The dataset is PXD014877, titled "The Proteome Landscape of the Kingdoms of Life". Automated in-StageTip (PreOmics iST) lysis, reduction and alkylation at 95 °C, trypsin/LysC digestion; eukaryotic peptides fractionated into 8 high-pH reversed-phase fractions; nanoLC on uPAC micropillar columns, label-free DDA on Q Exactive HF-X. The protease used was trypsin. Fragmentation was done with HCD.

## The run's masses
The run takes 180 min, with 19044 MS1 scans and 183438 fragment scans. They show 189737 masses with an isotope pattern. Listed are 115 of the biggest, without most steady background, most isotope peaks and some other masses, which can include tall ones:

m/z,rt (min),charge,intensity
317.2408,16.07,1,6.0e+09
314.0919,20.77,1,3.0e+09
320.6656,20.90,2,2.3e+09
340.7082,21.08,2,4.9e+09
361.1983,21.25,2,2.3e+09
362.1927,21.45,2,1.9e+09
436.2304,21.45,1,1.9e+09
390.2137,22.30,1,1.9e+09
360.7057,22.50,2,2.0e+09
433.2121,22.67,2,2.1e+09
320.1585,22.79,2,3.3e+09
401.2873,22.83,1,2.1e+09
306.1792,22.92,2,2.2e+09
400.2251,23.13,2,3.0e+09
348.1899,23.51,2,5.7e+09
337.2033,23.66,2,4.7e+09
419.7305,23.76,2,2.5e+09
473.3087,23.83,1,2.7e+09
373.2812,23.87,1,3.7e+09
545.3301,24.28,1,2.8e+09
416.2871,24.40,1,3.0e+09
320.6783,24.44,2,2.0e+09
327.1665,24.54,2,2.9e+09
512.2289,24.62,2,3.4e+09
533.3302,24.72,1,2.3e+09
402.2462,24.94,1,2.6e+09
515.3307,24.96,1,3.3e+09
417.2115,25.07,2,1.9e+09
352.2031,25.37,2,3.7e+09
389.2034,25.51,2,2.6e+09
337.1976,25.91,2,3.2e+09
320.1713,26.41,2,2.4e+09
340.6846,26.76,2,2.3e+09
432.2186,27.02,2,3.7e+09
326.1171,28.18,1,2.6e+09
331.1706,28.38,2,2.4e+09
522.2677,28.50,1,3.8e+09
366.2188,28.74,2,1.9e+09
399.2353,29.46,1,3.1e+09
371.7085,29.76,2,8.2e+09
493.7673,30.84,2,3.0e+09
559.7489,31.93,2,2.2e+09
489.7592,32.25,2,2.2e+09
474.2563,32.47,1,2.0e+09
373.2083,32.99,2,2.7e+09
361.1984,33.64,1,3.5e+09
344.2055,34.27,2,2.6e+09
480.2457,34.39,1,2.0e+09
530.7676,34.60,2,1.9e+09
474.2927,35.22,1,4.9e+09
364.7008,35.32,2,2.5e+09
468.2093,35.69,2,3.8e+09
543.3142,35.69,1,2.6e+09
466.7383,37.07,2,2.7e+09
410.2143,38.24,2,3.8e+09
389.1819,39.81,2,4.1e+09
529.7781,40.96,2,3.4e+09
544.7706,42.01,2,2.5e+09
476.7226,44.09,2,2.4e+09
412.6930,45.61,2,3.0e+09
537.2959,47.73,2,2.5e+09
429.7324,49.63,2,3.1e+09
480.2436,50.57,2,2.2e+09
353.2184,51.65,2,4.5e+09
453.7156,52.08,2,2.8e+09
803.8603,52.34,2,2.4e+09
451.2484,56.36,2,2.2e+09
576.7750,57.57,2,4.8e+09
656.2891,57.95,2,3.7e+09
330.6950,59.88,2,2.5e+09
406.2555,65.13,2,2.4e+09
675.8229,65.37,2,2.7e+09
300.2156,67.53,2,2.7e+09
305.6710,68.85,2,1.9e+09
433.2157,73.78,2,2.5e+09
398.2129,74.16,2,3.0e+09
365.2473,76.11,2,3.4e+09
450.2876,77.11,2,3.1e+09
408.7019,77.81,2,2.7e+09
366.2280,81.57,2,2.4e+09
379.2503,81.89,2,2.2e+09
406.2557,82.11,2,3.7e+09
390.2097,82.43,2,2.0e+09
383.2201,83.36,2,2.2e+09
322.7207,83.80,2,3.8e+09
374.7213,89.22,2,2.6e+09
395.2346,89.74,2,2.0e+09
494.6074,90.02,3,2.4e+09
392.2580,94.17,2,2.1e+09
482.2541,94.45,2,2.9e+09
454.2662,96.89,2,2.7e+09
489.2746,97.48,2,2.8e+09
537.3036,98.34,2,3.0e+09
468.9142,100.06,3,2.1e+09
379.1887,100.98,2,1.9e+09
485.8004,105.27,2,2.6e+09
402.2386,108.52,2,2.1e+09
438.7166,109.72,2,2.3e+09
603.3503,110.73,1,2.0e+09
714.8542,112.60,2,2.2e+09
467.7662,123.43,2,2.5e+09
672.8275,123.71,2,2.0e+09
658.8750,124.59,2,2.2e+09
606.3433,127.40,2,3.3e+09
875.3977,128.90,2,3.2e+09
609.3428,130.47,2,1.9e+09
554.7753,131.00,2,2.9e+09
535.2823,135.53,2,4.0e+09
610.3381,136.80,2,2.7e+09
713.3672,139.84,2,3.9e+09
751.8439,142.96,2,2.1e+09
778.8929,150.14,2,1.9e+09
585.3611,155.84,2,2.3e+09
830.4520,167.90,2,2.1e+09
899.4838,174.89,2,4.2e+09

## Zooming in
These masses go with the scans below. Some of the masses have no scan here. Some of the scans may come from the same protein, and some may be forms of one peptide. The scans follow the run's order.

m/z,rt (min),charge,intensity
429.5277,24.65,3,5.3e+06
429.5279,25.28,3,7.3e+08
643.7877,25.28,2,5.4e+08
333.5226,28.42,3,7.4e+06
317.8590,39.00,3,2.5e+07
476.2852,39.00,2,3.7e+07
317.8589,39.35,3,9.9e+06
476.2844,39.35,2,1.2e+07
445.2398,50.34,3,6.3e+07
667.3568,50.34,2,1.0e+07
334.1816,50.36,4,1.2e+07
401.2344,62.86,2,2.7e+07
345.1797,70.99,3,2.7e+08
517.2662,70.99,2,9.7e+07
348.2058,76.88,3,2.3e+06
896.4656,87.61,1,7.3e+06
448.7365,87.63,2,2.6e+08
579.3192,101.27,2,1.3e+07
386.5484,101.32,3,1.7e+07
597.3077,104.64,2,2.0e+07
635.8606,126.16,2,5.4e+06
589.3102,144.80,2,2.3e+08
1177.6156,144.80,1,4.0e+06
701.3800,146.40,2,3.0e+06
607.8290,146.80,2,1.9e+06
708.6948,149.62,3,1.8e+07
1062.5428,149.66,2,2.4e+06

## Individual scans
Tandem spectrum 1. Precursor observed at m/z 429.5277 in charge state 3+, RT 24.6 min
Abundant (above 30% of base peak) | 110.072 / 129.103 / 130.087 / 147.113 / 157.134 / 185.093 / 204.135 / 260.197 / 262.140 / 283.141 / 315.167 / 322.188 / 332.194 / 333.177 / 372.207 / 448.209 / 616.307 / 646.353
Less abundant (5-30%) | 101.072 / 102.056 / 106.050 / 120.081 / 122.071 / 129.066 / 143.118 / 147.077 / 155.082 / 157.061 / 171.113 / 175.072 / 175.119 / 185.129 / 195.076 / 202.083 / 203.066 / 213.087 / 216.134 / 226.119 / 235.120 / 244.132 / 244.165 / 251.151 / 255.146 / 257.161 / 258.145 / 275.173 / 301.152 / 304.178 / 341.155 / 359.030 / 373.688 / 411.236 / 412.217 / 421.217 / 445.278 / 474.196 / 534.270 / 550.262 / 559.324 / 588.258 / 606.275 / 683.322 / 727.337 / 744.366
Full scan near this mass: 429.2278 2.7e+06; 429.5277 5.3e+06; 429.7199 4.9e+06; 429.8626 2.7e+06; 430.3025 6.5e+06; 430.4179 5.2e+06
Rank 1: ALHPDM[Oxidation]GTDADK
Confidence: 99%
Protein: L-lactate dehydrogenase A chain (LDHA, P00340)
Peak labels: 110.072 [immonium H], 129.103 [y1-H2O], 130.087 [y1-NH3], 147.113 [y1], 157.134 [a2], 185.129 [b2], 244.132 [y2-H2O], 262.140 [y2], 304.178 [b3-H2O], 315.167 [y3-H2O], 322.188 [b3], 333.177 [y3], 341.155 [b6(2+)], 448.209 [y4], 474.196 [y9-H2O(2+)], 534.270 [b5], 588.258 [y6-H2O], 606.275 [y6]
Probably co-isolated: DPSNLQGK, charge 2, m/z 429.72; its peaks: 204.135 [y2], 213.087 [b2], 332.194 [y3], 445.278 [y4], 559.324 [y5], 646.353 [y6]

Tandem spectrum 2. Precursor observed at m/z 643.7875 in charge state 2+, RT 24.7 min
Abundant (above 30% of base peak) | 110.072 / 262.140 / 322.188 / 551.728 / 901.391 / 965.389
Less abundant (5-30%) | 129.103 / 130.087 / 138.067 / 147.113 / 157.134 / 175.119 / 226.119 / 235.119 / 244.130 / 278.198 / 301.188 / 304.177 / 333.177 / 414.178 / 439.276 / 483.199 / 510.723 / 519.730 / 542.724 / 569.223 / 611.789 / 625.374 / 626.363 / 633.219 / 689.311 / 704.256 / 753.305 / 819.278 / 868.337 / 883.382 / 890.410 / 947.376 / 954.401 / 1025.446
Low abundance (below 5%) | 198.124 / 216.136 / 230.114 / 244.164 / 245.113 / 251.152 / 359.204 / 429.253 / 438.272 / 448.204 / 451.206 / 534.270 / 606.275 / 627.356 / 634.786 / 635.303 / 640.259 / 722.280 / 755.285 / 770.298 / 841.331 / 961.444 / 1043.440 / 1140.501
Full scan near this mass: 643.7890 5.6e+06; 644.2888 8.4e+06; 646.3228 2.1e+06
Same neutral mass as scan 1, at another charge and at about the same time. Recurring here: scan 1's b3, b5, y1, y2, y3, y4 and y6.
Rank 1: ALHPDM[Oxidation]GTDADK
Confidence: 99%
Protein: L-lactate dehydrogenase A chain (LDHA, P00340)
Peak labels: 110.072 [immonium H], 129.103 [y1-H2O], 130.087 [y1-NH3], 147.113 [y1], 157.134 [a2], 235.119 [int HP], 244.130 [y2-H2O], 245.113 [y2-NH3], 251.152 [int LH], 262.140 [y2], 304.177 [b3-H2O], 322.188 [b3], 333.177 [y3], 448.204 [y4], 483.199 [y9(2+)], 519.730 [y10-CH4SO(2+)], 534.270 [b5], 542.724 [y10-H2O(2+)], 551.728 [y10(2+)], 606.275 [y6], 611.789 [prec-CH4SO(2+)], 633.219 [int PDM[Oxidation]GTD], 634.786 [prec-H2O(2+)], 689.311 [y7-CH4SO], 753.305 [y7], 868.337 [y8], 901.391 [y9-CH4SO], 947.376 [y9-H2O], 954.401 [b9], 961.444 [b10-CH4SO], 965.389 [y9], 1025.446 [b10]

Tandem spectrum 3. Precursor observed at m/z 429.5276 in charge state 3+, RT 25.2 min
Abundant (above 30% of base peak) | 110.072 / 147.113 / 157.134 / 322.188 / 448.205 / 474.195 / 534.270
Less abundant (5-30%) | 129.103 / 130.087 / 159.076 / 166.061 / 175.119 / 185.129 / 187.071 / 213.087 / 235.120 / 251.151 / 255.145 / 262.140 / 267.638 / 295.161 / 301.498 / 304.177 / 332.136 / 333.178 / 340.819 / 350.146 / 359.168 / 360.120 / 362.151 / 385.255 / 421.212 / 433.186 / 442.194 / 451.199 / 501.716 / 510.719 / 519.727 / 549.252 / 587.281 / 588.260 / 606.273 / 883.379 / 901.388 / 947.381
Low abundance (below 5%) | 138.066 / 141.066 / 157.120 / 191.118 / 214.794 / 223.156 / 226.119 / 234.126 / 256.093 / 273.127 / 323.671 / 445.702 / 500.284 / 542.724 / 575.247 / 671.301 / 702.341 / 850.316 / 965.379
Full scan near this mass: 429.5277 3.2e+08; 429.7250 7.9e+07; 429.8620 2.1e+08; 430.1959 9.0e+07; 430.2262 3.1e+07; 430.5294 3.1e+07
The same precursor as scan 1. Shared peaks include scan 1's b2, b3, b5, y1, y2, y3, y4 and y6.
Rank 1: ALHPDM[Oxidation]GTDADK
Confidence: 99%
Protein: L-lactate dehydrogenase A chain (LDHA, P00340)
Peak labels: 110.072 [immonium H], 129.103 [y1-H2O], 130.087 [y1-NH3], 141.066 [int GT-H2O], 147.113 [y1], 157.134 [a2], 159.076 [int GT], 185.129 [b2], 187.071 [int DA], 213.087 [int PD], 223.156 [int LH-CO], 235.120 [int HP], 251.151 [int LH], 262.140 [y2], 267.638 [b5(2+)], 304.177 [b3-H2O], 322.188 [b3], 333.178 [y3], 350.146 [int HPD], 360.120 [int PDM[Oxidation]], 448.205 [y4], 474.195 [y9-H2O(2+)], 534.270 [b5], 542.724 [y10-H2O(2+)], 549.252 [y5], 588.260 [y6-H2O], 606.273 [y6], 901.388 [y9-CH4SO], 947.381 [y9-H2O]

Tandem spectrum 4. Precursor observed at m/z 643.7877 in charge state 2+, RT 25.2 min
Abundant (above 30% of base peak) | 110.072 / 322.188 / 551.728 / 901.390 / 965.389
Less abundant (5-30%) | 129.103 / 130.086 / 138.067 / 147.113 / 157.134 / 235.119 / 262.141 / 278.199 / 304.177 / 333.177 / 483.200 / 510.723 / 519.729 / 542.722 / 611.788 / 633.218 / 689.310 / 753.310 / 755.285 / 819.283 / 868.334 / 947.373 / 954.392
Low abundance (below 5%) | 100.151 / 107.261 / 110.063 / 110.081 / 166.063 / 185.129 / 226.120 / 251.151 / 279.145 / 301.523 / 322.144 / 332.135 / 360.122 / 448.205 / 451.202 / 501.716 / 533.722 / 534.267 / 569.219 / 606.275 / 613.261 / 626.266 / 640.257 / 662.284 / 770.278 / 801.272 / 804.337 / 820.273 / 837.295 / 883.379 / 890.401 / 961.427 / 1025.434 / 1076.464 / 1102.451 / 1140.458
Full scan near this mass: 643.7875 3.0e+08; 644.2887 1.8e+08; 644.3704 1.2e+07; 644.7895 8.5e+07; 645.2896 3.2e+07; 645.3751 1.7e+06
Same neutral mass as scan 3, in a different charge state and at about the same time. Shared peaks include scan 3's b2, b3, b5, y1, y2, y3, y4 and y6.
Rank 1: ALHPDM[Oxidation]GTDADK
Confidence: 99%
Protein: L-lactate dehydrogenase A chain (LDHA, P00340)
Peak labels: 110.072 [immonium H], 129.103 [y1-H2O], 130.086 [y1-NH3], 147.113 [y1], 157.134 [a2], 185.129 [b2], 235.119 [int HP], 251.151 [int LH], 262.141 [y2], 304.177 [b3-H2O], 322.188 [b3], 333.177 [y3], 360.122 [int PDM[Oxidation]], 448.205 [y4], 451.202 [y9-CH4SO(2+)], 483.200 [y9(2+)], 519.729 [y10-CH4SO(2+)], 534.267 [b5], 542.722 [y10-H2O(2+)], 551.728 [y10(2+)], 606.275 [y6], 611.788 [prec-CH4SO(2+)], 633.218 [int PDM[Oxidation]GTD], 689.310 [y7-CH4SO], 753.310 [y7], 804.337 [y8-CH4SO], 868.334 [y8], 890.401 [b9-CH4SO], 901.390 [y9-CH4SO], 947.373 [y9-H2O], 954.392 [b9], 965.389 [y9], 1025.434 [b10], 1076.464 [b11-CH4SO], 1102.451 [y10], 1140.458 [b11]

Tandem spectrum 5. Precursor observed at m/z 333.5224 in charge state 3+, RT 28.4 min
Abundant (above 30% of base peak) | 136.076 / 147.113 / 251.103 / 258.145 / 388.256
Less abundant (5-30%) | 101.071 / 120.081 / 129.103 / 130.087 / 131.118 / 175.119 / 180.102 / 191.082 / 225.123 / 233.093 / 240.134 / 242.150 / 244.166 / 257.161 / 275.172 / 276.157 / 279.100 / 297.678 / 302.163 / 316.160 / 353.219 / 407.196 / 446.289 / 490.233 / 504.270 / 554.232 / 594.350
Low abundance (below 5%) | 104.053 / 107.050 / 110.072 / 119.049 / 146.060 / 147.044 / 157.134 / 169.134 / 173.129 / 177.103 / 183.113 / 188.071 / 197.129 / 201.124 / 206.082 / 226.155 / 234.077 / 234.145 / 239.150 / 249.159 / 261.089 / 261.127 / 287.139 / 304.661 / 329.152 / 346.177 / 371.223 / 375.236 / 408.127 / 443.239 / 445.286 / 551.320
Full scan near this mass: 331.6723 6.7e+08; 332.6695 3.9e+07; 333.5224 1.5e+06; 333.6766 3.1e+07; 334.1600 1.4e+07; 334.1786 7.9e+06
Rank 1: ISGFPK[Carbamidomethyl]HR
Confidence: 30%
Could also be: ISGFPKH[Carbamidomethyl]R, probability 10%; LQHMTIQK, probability 5%; none of these, probability 55%
Protein: L-lactate dehydrogenase A chain (LDHA, P00340), if the peptide is right
Peak labels, assuming the first: 110.072 [immonium H], 120.081 [immonium F], 173.129 [a2], 175.119 [y1], 183.113 [b2-H2O], 201.124 [b2], 240.134 [b3-H2O], 258.145 [b3], 297.678 [y4(2+)], 443.239 [y7(2+)], 594.350 [y4]

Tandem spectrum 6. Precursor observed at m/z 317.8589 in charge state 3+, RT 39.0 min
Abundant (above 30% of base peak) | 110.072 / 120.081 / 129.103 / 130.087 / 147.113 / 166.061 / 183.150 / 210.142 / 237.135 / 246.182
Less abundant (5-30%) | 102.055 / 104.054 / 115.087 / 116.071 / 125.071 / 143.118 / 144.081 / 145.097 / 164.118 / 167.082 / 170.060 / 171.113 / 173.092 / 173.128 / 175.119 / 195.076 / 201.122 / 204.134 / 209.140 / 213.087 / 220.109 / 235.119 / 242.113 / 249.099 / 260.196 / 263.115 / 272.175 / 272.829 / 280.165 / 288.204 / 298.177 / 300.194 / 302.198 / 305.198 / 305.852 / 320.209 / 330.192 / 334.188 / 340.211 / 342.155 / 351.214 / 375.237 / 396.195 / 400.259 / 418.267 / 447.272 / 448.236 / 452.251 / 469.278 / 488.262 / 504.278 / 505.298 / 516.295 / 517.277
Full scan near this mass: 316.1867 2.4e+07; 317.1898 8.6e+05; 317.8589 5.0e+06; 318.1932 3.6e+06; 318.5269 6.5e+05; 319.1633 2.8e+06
Rank 1: VHPISTAVK
Confidence: 99%
Protein: L-lactate dehydrogenase A chain (LDHA, P00340)
Peak labels: 110.072 [immonium H], 129.103 [y1-H2O], 130.087 [y1-NH3], 147.113 [y1], 201.122 [y4-NH3(2+)], 209.140 [a2], 237.135 [b2], 246.182 [y2], 280.165 [int PIS-H2O], 298.177 [int PIS], 300.194 [y3-NH3], 334.188 [b3], 400.259 [y4-H2O], 418.267 [y4], 447.272 [b4], 505.298 [y5], 516.295 [b5-H2O]

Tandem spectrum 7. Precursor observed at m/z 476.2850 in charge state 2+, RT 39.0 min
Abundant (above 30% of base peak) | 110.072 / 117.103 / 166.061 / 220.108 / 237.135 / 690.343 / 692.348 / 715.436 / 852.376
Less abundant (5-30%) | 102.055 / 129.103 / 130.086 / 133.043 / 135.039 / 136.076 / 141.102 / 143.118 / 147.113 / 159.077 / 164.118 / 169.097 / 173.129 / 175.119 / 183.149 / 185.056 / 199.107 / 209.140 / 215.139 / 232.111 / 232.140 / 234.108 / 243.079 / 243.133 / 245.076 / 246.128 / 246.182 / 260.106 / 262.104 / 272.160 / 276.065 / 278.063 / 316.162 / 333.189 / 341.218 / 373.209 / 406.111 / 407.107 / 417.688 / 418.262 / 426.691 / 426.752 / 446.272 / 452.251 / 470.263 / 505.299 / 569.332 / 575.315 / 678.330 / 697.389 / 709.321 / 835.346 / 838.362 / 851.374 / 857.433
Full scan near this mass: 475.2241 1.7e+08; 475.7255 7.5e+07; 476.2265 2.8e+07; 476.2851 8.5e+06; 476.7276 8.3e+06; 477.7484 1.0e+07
The same neutral mass as scan 6, in a different charge state and at about the same time. The peaks in common include scan 6's b2, y1, y2, y4 and y5.
Rank 1: VHPISTAVK
Confidence: 99%
Protein: L-lactate dehydrogenase A chain (LDHA, P00340)
Peak labels: 110.072 [immonium H], 129.103 [y1-H2O], 130.086 [y1-NH3], 147.113 [y1], 209.140 [a2], 237.135 [b2], 246.182 [y2], 272.160 [int TAV], 373.209 [int ISTA], 418.262 [y4], 426.752 [y8(2+)], 470.263 [int PISTA], 505.299 [y5], 569.332 [int PISTAV], 715.436 [y7]

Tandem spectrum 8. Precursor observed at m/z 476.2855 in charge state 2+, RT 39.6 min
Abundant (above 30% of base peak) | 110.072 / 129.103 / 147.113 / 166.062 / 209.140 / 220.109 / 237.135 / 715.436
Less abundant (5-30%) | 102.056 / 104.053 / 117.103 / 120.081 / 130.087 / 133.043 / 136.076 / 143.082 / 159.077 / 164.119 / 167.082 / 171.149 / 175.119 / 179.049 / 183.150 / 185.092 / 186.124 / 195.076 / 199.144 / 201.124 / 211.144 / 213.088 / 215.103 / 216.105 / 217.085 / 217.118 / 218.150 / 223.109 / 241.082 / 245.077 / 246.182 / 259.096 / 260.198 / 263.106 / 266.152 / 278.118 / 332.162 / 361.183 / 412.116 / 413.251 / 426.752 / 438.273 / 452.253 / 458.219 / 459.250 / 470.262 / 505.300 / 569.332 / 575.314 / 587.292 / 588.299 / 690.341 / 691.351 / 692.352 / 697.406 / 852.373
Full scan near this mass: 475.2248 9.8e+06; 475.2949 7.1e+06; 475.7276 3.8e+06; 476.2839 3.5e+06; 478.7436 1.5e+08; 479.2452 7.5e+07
The same precursor as scan 7. Shared peaks include scan 7's b2, y1, y2, y5, y7 and y8(2+).
Rank 1: VHPISTAVK
Confidence: 98%
Protein: L-lactate dehydrogenase A chain (LDHA, P00340)
Peak labels: 110.072 [immonium H], 129.103 [y1-H2O], 130.087 [y1-NH3], 147.113 [y1], 201.124 [y4-NH3(2+)], 209.140 [a2], 237.135 [b2], 246.182 [y2], 426.752 [y8(2+)], 470.262 [int PISTA], 505.300 [y5], 569.332 [int PISTAV], 715.436 [y7]

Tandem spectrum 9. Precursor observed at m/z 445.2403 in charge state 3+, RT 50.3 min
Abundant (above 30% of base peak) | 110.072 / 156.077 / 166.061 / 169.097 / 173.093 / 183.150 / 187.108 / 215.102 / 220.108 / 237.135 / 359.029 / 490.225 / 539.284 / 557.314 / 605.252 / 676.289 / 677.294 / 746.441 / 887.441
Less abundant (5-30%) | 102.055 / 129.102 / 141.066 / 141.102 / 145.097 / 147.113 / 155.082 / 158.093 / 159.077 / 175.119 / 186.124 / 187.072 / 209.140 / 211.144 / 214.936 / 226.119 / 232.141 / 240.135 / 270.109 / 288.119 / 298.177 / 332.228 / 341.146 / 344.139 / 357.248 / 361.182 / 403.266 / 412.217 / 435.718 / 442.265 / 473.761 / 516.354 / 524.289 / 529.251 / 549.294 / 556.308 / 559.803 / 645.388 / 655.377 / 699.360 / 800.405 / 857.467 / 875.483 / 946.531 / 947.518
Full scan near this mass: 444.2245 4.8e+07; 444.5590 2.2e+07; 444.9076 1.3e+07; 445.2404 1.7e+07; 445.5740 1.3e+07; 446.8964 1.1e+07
Against scan 8, this peptide measures about 382.14 Da heavier. The peaks in common include that scan's b2. Shifted by that mass: that scan's y1 to 529.251 (y5 here), y5 to 887.441 (y9 here).
Rank 1: VHPISTAVKGMHG
Confidence: 99%
Protein: L-lactate dehydrogenase A chain (LDHA, P00340)
Peak labels: 110.072 [immonium H], 209.140 [a2], 237.135 [b2], 298.177 [int PIS], 344.139 [y3], 412.217 [y12(3+)], 529.251 [y5], 549.294 [y11(2+)], 699.360 [y7], 800.405 [y8], 887.441 [y9]

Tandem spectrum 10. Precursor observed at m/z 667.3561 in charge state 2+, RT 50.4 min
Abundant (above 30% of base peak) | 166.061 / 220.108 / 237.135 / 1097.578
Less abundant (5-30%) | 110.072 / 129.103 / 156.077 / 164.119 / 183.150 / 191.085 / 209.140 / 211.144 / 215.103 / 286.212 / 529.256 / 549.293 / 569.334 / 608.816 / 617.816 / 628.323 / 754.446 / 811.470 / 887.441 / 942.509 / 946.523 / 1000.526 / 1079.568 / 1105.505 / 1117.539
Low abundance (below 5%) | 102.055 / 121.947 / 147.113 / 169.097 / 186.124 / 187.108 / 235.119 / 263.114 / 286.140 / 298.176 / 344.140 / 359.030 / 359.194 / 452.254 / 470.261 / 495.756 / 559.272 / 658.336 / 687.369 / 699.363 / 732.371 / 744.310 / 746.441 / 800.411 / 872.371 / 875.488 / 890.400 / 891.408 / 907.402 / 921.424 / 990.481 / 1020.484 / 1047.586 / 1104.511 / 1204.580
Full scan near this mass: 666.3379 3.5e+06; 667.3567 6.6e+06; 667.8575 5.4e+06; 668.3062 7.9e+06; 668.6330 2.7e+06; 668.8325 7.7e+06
The same neutral mass as scan 9, at another charge and at about the same time. Recurring here: that scan's b2, y3, y5, y7, y8, y9 and y11(2+).
Rank 1: VHPISTAVKGMHG
Confidence: 99%
Protein: L-lactate dehydrogenase A chain (LDHA, P00340)
Peak labels: 110.072 [immonium H], 183.150 [int PI-CO], 186.124 [int KG], 209.140 [a2], 211.144 [int PI], 235.119 [int HP], 237.135 [b2], 298.176 [int PIS], 344.140 [y3], 359.194 [int STAV], 470.261 [int PISTA], 529.256 [y5], 549.293 [y11(2+)], 569.334 [int PISTAV], 608.816 [y12-H2O(2+)], 628.323 [y6], 699.363 [y7], 800.411 [y8], 887.441 [y9], 1000.526 [y10], 1079.568 [y11-H2O], 1097.578 [y11]

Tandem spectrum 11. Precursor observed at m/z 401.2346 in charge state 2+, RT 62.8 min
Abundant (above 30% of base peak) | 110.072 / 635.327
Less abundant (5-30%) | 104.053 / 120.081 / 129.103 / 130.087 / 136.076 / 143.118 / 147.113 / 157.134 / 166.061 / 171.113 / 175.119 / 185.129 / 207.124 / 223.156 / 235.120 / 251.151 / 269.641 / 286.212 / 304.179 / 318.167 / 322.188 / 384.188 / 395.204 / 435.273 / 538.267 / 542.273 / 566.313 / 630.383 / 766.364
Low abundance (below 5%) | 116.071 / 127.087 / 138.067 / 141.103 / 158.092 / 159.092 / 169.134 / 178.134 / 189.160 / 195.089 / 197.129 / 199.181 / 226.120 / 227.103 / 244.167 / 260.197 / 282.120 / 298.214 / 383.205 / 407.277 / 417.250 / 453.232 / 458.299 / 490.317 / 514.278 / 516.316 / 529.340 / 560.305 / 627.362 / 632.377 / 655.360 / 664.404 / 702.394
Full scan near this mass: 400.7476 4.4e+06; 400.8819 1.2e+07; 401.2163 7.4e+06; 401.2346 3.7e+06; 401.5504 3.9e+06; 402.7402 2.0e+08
Rank 1: HGSLFLK
Confidence: 75%
Could also be: none of these, probability 25%
Protein: L-lactate dehydrogenase A chain (LDHA, P00340) (or a close relative), if the peptide is right
Peak labels: 110.072 [immonium H], 120.081 [immonium F], 129.103 [y1-H2O], 130.087 [y1-NH3], 147.113 [y1], 195.089 [b2], 260.197 [y2], 282.120 [b3], 395.204 [b4], 514.278 [a5], 542.273 [b5], 627.362 [a6], 655.360 [b6], 664.404 [y6]

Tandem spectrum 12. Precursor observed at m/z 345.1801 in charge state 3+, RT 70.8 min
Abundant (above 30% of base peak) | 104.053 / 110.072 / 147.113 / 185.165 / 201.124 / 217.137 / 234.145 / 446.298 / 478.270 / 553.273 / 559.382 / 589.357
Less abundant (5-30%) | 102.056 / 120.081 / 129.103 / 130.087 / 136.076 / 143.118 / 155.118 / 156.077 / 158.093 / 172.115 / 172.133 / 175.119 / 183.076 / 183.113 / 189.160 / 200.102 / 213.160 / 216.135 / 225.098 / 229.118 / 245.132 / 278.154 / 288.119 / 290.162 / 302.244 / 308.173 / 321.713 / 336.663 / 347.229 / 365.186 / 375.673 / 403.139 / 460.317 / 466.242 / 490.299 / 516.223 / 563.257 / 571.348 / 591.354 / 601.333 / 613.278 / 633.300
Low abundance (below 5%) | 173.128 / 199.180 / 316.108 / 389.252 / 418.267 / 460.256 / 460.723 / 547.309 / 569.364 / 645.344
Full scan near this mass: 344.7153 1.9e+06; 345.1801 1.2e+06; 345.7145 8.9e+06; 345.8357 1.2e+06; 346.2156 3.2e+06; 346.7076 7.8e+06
Rank 1: LGIHPLSC[Carbamidomethyl]H
Confidence: 90%
Protein: L-lactate dehydrogenase A chain (LDHA, P00340)
Peak labels: 110.072 [immonium H], 143.118 [a2], 156.077 [y1], 316.108 [y2], 375.673 [y6(2+)], 403.139 [y3], 460.723 [y8(2+)], 516.223 [y4], 613.278 [y5]

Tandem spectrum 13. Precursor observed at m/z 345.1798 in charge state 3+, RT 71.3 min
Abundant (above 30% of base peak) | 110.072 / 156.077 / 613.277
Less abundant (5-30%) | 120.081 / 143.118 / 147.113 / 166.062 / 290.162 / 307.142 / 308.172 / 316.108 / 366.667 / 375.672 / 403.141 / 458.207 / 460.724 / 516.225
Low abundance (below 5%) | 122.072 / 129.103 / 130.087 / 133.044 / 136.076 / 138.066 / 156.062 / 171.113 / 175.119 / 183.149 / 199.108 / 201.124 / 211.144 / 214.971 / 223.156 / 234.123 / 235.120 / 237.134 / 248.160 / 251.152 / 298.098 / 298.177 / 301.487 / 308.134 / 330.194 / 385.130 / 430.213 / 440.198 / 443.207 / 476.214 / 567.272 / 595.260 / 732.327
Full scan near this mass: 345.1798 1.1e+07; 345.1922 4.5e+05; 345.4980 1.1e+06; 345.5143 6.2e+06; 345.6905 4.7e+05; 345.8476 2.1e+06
The same precursor as scan 12. The peaks in common include that scan's y1, y2, y3, y4, y5, y6(2+) and y8(2+).
Rank 1: LGIHPLSC[Carbamidomethyl]H
Confidence: 99%
Protein: L-lactate dehydrogenase A chain (LDHA, P00340)
Peak labels: 110.072 [immonium H], 133.044 [immonium C(cam)], 138.066 [y1-H2O], 143.118 [a2], 156.077 [y1], 171.113 [b2], 183.149 [int PL-CO], 201.124 [int LS], 211.144 [int PL], 223.156 [int IH-CO], 235.120 [int HP], 251.152 [int IH], 298.098 [y2-H2O], 298.177 [int PLS], 307.142 [y5(2+)], 308.172 [int GIH], 316.108 [y2], 366.667 [y6-H2O(2+)], 375.672 [y6(2+)], 385.130 [y3-H2O], 403.141 [y3], 458.207 [int PLSC[Carbamidomethyl]], 460.724 [y8(2+)], 516.225 [y4], 613.277 [y5], 732.327 [y6-H2O]

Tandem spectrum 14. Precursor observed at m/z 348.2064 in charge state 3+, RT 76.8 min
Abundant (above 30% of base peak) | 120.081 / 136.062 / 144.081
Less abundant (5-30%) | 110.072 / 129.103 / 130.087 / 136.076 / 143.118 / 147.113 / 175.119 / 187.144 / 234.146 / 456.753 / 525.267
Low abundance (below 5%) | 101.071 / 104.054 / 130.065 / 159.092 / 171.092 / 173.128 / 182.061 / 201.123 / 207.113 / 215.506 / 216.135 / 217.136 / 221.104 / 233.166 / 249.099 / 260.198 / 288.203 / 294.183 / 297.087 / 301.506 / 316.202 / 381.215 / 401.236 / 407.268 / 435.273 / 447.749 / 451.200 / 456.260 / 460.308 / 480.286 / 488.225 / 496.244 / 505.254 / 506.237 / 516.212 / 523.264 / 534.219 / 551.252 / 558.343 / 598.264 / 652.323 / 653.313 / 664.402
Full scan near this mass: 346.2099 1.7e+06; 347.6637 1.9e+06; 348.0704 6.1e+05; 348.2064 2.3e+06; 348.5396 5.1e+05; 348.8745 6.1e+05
Rank 1: LQHGSLFLK
Confidence: 99%
Protein: L-lactate dehydrogenase A chain (LDHA, P00340) (or a close relative)
Peak labels: 101.071 [immonium Q], 110.072 [immonium H], 120.081 [immonium F], 129.103 [y1-H2O], 130.087 [y1-NH3], 147.113 [y1], 260.198 [y2], 401.236 [y7(2+)], 407.268 [y3], 456.260 [y8-H2O(2+)], 456.753 [y8-NH3(2+)], 505.254 [b5-H2O], 506.237 [b5-NH3], 523.264 [b5], 664.402 [y6]

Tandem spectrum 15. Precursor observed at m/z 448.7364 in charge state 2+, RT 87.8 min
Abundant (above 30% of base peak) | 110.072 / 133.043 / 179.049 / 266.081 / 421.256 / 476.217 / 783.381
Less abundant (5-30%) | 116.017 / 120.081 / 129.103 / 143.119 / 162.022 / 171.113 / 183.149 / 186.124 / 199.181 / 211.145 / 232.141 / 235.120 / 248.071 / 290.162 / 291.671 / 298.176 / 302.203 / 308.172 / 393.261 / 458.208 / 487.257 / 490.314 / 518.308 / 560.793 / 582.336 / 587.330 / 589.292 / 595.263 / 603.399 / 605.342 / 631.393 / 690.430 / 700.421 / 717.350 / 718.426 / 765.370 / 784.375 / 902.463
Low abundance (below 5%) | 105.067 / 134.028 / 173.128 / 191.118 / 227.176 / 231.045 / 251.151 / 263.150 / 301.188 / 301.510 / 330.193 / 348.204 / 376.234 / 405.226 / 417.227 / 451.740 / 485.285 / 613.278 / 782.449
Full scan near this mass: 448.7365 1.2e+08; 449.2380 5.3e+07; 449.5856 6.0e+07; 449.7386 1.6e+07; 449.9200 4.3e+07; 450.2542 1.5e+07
Compared with scan 13, this peptide measures about 137.06 Da lighter. Shared peaks include scan 13's b2. Moved by the same mass: that scan's y2 to 179.049 (y1 here), y3 to 266.081 (y2 here), y5 to 476.217 (y4 here).
Rank 1: LGIHPLSC[Carbamidomethyl]
Confidence: 99%
Protein: L-lactate dehydrogenase A chain (LDHA, P00340)
Peak labels: 110.072 [immonium H], 133.043 [immonium C(cam)], 143.119 [a2], 171.113 [b2], 179.049 [y1], 183.149 [int PL-CO], 211.145 [int PL], 235.120 [int HP], 248.071 [y2-H2O], 251.151 [int IH], 266.081 [y2], 298.176 [int PLS], 308.172 [int GIH], 348.204 [int IHP], 393.261 [a4], 405.226 [int GIHP], 421.256 [b4], 458.208 [y4-H2O], 476.217 [y4], 490.314 [a5], 518.308 [b5], 595.263 [y5-H2O], 603.399 [a6], 613.278 [y5], 631.393 [b6], 690.430 [a7], 700.421 [b7-H2O], 718.426 [b7], 765.370 [y7-H2O], 783.381 [y7]

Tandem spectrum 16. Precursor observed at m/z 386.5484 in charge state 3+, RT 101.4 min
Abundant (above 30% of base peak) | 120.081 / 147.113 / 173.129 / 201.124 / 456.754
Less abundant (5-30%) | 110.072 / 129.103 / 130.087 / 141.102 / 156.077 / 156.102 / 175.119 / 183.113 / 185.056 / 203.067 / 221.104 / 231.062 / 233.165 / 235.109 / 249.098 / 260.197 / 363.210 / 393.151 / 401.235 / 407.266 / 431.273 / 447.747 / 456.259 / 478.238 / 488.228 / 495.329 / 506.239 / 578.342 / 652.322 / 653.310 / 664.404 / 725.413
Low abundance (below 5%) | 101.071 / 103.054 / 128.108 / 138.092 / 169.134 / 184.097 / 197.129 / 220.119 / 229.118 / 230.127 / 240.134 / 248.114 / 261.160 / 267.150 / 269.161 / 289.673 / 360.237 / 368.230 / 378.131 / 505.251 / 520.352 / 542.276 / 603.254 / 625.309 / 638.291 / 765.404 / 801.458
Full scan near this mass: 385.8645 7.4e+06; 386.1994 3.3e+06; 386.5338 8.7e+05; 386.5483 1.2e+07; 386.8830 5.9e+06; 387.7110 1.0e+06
Compared with scan 14, this peptide measures about 115.03 Da heavier. Recurring here: scan 14's y1, y2, y3, y6 and y7(2+). Moved by the same mass: scan 14's b5 to 638.291 (b6 here).
Rank 1: DLQHGSLFLK
Confidence: 99%
Protein: L-lactate dehydrogenase A chain (LDHA, P00340) (or a close relative)
Peak labels: 101.071 [immonium Q], 110.072 [immonium H], 120.081 [immonium F], 129.103 [y1-H2O], 130.087 [y1-NH3], 147.113 [y1], 201.124 [a2], 229.118 [b2], 233.165 [int LF-CO], 260.197 [y2], 261.160 [int LF], 401.235 [y7(2+)], 407.266 [y3], 456.259 [y8-H2O(2+)], 456.754 [y8-NH3(2+)], 520.352 [y4], 638.291 [b6], 664.404 [y6], 801.458 [y7]

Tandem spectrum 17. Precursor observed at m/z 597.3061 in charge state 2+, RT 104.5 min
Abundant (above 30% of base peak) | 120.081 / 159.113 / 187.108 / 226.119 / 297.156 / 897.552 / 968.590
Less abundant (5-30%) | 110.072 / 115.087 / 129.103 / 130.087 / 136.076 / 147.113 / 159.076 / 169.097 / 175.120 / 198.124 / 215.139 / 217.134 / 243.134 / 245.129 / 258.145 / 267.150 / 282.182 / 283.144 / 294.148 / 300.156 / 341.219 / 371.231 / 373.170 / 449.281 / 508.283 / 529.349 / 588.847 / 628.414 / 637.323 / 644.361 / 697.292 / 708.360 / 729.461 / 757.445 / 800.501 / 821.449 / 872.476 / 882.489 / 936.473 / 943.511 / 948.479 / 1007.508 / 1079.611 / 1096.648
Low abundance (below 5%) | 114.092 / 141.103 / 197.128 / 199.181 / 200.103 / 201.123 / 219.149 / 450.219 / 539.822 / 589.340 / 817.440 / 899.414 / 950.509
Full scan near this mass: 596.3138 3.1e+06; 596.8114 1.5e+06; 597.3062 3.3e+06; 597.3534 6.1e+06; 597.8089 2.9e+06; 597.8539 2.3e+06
Rank 1: SVADLAETIM[Oxidation]K
Confidence: 99%
Protein: L-lactate dehydrogenase A chain (LDHA, P00340)
Peak labels: 129.103 [y1-H2O], 130.087 [y1-NH3], 147.113 [y1], 159.113 [a2], 169.097 [b2-H2O], 187.108 [b2], 258.145 [b3], 294.148 [y2], 300.156 [int ADL], 373.170 [b4], 508.283 [y4], 637.323 [y5], 644.361 [y6-CH4SO], 708.360 [y6], 757.445 [y7-CH4SO], 821.449 [y7], 872.476 [y8-CH4SO], 936.473 [y8], 943.511 [y9-CH4SO], 1007.508 [y9]

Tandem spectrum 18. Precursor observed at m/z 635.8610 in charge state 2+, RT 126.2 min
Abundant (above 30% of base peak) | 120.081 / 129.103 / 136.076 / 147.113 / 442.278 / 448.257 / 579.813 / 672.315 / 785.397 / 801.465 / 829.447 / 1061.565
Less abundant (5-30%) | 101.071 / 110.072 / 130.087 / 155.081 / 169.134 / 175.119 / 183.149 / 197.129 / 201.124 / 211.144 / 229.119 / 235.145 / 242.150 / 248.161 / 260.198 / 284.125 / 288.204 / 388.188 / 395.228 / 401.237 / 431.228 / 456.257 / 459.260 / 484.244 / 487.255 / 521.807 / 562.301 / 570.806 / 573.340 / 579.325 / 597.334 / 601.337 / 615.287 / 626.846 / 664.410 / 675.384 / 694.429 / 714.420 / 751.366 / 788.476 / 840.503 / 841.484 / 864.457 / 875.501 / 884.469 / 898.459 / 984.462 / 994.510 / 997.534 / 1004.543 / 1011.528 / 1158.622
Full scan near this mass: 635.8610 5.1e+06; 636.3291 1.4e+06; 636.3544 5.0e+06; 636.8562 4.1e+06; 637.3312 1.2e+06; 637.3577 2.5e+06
Compared with scan 16, this peptide measures about 113.08 Da heavier. Shared peaks include scan 16's y1, y2, y6, y7 and y7(2+).
Rank 1: LDLQHGSLFLK
Confidence: 99%
Protein: L-lactate dehydrogenase A chain (LDHA, P00340) (or a close relative)
Peak labels: 101.071 [immonium Q], 110.072 [immonium H], 120.081 [immonium F], 129.103 [y1-H2O], 130.087 [y1-NH3], 147.113 [y1], 201.124 [a2], 229.119 [b2], 260.198 [y2], 401.237 [y7(2+)], 456.257 [y8-H2O(2+)], 521.807 [y9(2+)], 570.806 [y10-NH3(2+)], 579.325 [y10(2+)], 664.410 [y6], 801.465 [y7], 864.457 [b8], 994.510 [b9-NH3], 1011.528 [b9]

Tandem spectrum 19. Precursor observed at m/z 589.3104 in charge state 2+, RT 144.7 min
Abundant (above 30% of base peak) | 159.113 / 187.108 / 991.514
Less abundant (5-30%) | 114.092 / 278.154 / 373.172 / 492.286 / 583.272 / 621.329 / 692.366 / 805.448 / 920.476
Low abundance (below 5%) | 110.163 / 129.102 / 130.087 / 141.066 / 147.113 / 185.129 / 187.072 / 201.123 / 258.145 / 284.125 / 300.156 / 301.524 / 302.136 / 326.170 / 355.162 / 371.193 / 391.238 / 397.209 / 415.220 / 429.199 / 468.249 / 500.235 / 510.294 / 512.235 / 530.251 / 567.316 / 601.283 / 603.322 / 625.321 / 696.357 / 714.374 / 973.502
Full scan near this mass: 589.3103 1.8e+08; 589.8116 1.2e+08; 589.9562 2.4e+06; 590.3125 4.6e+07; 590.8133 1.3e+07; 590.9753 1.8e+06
Against scan 17, this peptide measures about 15.99 Da lighter. Shared peaks include that scan's b2, b3, b4 and y1. Shifted by that mass: scan 17's y2 to 278.154, y4 to 492.286, y5 to 621.329, y6 to 692.366, y7 to 805.448.
Rank 1: SVADLAETIMK
Confidence: 99%
Protein: L-lactate dehydrogenase A chain (LDHA, P00340)
Peak labels: 129.102 [y1-H2O], 130.087 [y1-NH3], 147.113 [y1], 159.113 [a2], 185.129 [int LA], 187.072 [int AD], 187.108 [b2], 258.145 [b3], 278.154 [y2], 284.125 [int AET-H2O], 300.156 [int ADL], 302.136 [int AET], 355.162 [b4-H2O], 371.193 [int ADLA], 373.172 [b4], 391.238 [y3], 415.220 [int LAET], 429.199 [int DLAE], 468.249 [b5-H2O], 492.286 [y4], 603.322 [y5-H2O], 621.329 [y5], 692.366 [y6], 805.448 [y7], 920.476 [y8], 973.502 [y9-H2O], 991.514 [y9]

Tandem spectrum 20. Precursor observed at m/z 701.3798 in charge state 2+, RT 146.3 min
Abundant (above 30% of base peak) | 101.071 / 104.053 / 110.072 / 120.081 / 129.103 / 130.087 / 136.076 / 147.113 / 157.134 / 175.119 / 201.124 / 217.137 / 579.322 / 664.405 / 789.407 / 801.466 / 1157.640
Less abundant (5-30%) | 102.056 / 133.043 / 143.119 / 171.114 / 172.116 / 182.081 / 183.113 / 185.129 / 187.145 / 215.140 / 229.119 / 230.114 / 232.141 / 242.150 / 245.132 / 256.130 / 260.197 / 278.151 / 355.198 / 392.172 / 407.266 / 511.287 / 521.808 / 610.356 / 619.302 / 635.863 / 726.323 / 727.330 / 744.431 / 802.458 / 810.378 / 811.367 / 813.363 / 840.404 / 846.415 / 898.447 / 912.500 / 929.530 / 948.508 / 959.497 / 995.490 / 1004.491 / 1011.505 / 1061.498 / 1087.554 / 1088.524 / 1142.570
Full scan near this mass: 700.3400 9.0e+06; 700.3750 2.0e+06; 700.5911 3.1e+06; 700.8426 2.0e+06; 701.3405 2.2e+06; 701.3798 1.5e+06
Against scan 18, this peptide measures about 131.04 Da heavier. The peaks in common include that scan's y1, y2, y6, y7, y9(2+) and y10(2+). Shifted by that mass: scan 18's b8 to 995.490 (b9 here), b9 to 1142.570 (b10 here).
Rank 1: MLDLQHGSLFLK
Confidence: 99%
Protein: L-lactate dehydrogenase A chain (LDHA, P00340) (or a close relative)
Peak labels: 101.071 [immonium Q], 104.053 [immonium M], 110.072 [immonium H], 120.081 [immonium F], 129.103 [y1-H2O], 130.087 [y1-NH3], 147.113 [y1], 183.113 [int SL-H2O], 201.124 [int SL], 217.137 [a2], 229.119 [int LD], 242.150 [int LQ], 245.132 [b2], 260.197 [y2], 407.266 [y3], 521.808 [y9(2+)], 579.322 [y10(2+)], 635.863 [y11(2+)], 664.405 [y6], 801.466 [y7], 912.500 [y8-NH3], 929.530 [y8], 995.490 [b9], 1142.570 [b10], 1157.640 [y10]

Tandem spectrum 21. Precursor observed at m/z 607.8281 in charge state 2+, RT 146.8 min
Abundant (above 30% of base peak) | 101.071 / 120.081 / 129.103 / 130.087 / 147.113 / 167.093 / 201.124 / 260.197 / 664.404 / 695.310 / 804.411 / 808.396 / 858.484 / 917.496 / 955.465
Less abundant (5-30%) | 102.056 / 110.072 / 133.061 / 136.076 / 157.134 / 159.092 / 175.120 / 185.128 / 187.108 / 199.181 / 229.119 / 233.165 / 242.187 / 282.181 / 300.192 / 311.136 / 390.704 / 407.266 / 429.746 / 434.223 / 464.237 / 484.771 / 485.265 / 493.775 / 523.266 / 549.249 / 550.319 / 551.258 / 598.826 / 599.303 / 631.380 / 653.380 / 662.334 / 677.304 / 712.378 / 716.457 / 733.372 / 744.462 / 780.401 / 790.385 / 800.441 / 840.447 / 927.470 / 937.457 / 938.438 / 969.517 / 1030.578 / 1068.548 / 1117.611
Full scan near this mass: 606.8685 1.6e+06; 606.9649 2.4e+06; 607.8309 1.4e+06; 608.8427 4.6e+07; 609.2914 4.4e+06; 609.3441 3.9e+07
Against scan 16, this peptide measures about 57.02 Da heavier. Recurring here: that scan's b2, y1, y2, y3 and y6. Moved by the same mass, divided by the ion's charge: scan 16's b6 to 695.310, y7 to 858.484, y7(2+) to 429.746.
Rank 1: DLQH[Carbamidomethyl]GSLFLK
Confidence: 75%
Could also be: none of these, probability 25%
Protein: L-lactate dehydrogenase A chain (LDHA, P00340) (or a close relative), if the peptide is right
Peak labels: 101.071 [immonium Q], 110.072 [immonium H], 120.081 [immonium F], 129.103 [y1-H2O], 130.087 [y1-NH3], 147.113 [y1], 201.124 [a2], 229.119 [b2], 242.187 [y2-H2O], 260.197 [y2], 407.266 [y3], 429.746 [y7(2+)], 484.771 [y8-H2O(2+)], 485.265 [y8-NH3(2+)], 493.775 [y8(2+)], 523.266 [a4], 550.319 [y9(2+)], 551.258 [b4], 598.826 [prec-H2O(2+)], 664.404 [y6], 677.304 [b6-H2O], 695.310 [b6], 780.401 [a7], 790.385 [b7-H2O], 808.396 [b7], 858.484 [y7], 927.470 [a8], 937.457 [b8-H2O], 938.438 [b8-NH3], 955.465 [b8], 969.517 [y8-NH3], 1068.548 [b9]

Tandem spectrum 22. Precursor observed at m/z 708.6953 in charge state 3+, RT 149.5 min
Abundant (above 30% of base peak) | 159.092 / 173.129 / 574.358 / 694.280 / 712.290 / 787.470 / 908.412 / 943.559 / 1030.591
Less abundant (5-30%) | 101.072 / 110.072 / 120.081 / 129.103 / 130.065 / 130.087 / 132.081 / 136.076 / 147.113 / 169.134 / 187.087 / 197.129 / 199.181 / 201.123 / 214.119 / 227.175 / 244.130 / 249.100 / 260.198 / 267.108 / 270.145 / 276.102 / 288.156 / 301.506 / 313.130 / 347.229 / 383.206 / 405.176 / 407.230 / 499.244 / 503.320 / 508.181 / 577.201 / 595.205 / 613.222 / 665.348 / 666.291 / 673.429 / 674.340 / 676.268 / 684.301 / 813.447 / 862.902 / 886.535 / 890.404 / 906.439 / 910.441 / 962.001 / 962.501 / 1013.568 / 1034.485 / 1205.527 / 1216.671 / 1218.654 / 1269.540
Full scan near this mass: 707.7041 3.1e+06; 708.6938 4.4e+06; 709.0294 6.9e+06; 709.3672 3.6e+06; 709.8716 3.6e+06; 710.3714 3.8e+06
Rank 1: EHGDSSVPVWSGVNVAGVSLK
Confidence: 99%
Protein: L-lactate dehydrogenase A chain (LDHA, P00340)
Peak labels: 110.072 [immonium H], 129.103 [y1-H2O], 130.087 [y1-NH3], 147.113 [y1], 159.092 [immonium W], 169.134 [int VP-CO], 173.129 [int SL-CO], 197.129 [int VP], 201.123 [int SL], 214.119 [int VN], 244.130 [int SGV], 249.100 [b2-H2O], 260.198 [y2], 267.108 [b2], 347.229 [y3], 383.206 [int PVW], 405.176 [b8(2+)], 503.320 [y5], 508.181 [b5-H2O], 574.358 [y6], 613.222 [b6], 673.429 [y7], 684.301 [a7], 694.280 [b7-H2O], 712.290 [b7], 787.470 [y8], 886.535 [y9], 890.404 [b9-H2O], 908.412 [b9], 943.559 [y10], 1013.568 [y11-NH3], 1030.591 [y11], 1216.671 [y12]

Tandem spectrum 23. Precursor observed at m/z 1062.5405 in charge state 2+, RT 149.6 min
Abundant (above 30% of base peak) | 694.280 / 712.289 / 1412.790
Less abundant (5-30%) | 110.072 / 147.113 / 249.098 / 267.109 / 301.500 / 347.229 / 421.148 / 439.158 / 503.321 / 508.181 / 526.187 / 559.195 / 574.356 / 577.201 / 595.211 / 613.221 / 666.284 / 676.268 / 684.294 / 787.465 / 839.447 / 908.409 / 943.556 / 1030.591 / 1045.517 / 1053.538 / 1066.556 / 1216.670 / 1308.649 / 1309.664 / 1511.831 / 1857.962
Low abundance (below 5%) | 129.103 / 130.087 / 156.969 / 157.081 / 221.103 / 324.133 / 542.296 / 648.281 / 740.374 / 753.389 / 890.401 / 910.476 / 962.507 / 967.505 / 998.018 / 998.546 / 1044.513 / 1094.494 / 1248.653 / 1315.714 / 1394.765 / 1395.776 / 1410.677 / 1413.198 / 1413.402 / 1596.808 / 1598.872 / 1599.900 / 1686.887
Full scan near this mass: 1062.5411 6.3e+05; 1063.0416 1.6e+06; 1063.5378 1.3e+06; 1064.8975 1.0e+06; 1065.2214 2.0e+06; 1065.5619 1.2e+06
Same neutral mass as scan 22, in a different charge state and at about the same time. Recurring here: scan 22's y1, y3, y5, y6, y8, y10, y11 and y12.
Rank 1: EHGDSSVPVWSGVNVAGVSLK
Confidence: 99%
Protein: L-lactate dehydrogenase A chain (LDHA, P00340)
Peak labels: 110.072 [immonium H], 129.103 [y1-H2O], 130.087 [y1-NH3], 147.113 [y1], 249.098 [b2-H2O], 267.109 [b2], 324.133 [b3], 347.229 [y3], 421.148 [b4-H2O], 439.158 [b4], 503.321 [y5], 508.181 [b5-H2O], 526.187 [b5], 574.356 [y6], 595.211 [b6-H2O], 613.221 [b6], 684.294 [a7], 694.280 [b7-H2O], 712.289 [b7], 787.465 [y8], 890.401 [b9-H2O], 908.409 [b9], 943.556 [y10], 998.018 [y20(2+)], 1030.591 [y11], 1053.538 [prec-H2O(2+)], 1094.494 [b10], 1216.670 [y12], 1394.765 [y14-H2O], 1395.776 [y14-NH3], 1412.790 [y14], 1857.962 [y19]

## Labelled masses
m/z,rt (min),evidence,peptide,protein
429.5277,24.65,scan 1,ALHPDM[Oxidation]GTDADK,LDHA
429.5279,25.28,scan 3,ALHPDM[Oxidation]GTDADK,LDHA
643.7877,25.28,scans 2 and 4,ALHPDM[Oxidation]GTDADK,LDHA
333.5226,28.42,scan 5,ISGFPK[Carbamidomethyl]HR (only a guess),"LDHA, if the peptide is right"
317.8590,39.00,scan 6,VHPISTAVK,LDHA
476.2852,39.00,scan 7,VHPISTAVK,LDHA
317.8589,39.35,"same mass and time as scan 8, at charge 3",VHPISTAVK,LDHA
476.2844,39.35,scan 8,VHPISTAVK,LDHA
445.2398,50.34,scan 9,VHPISTAVKGMHG,LDHA
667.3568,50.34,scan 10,VHPISTAVKGMHG,LDHA
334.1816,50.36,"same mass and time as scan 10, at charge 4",VHPISTAVKGMHG,LDHA
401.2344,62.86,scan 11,HGSLFLK (uncertain),"LDHA (or a close relative), if the peptide is right"
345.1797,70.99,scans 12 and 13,LGIHPLSC[Carbamidomethyl]H,LDHA
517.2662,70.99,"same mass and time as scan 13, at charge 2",LGIHPLSC[Carbamidomethyl]H,LDHA
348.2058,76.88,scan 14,LQHGSLFLK,LDHA (or a close relative)
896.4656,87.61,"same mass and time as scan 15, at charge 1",LGIHPLSC[Carbamidomethyl],LDHA
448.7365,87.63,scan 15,LGIHPLSC[Carbamidomethyl],LDHA
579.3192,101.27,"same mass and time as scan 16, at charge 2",DLQHGSLFLK,LDHA (or a close relative)
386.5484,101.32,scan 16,DLQHGSLFLK,LDHA (or a close relative)
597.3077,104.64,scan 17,SVADLAETIM[Oxidation]K,LDHA
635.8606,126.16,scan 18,LDLQHGSLFLK,LDHA (or a close relative)
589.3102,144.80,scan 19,SVADLAETIMK,LDHA
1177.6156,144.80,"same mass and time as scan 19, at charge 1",SVADLAETIMK,LDHA
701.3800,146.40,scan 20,MLDLQHGSLFLK,LDHA (or a close relative)
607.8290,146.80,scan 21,DLQH[Carbamidomethyl]GSLFLK (uncertain),"LDHA (or a close relative), if the peptide is right"
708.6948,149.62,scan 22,EHGDSSVPVWSGVNVAGVSLK,LDHA
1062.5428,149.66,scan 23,EHGDSSVPVWSGVNVAGVSLK,LDHA

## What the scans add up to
- Scans 1, 2, 3, 4, 6, 7, 8, 9, 10, 12, 13, 14, 15, 16, 17, 18, 19, 20, 22 and 23: 11 peptides of L-lactate dehydrogenase A chain (LDHA, P00340). These scans cover residues 62-73, 178-186, 192-224, 255-265 and 270-282 of its 332 residues. 4 of the peptides could also come from a close relative. Scans 5, 11 and 21 may belong here too.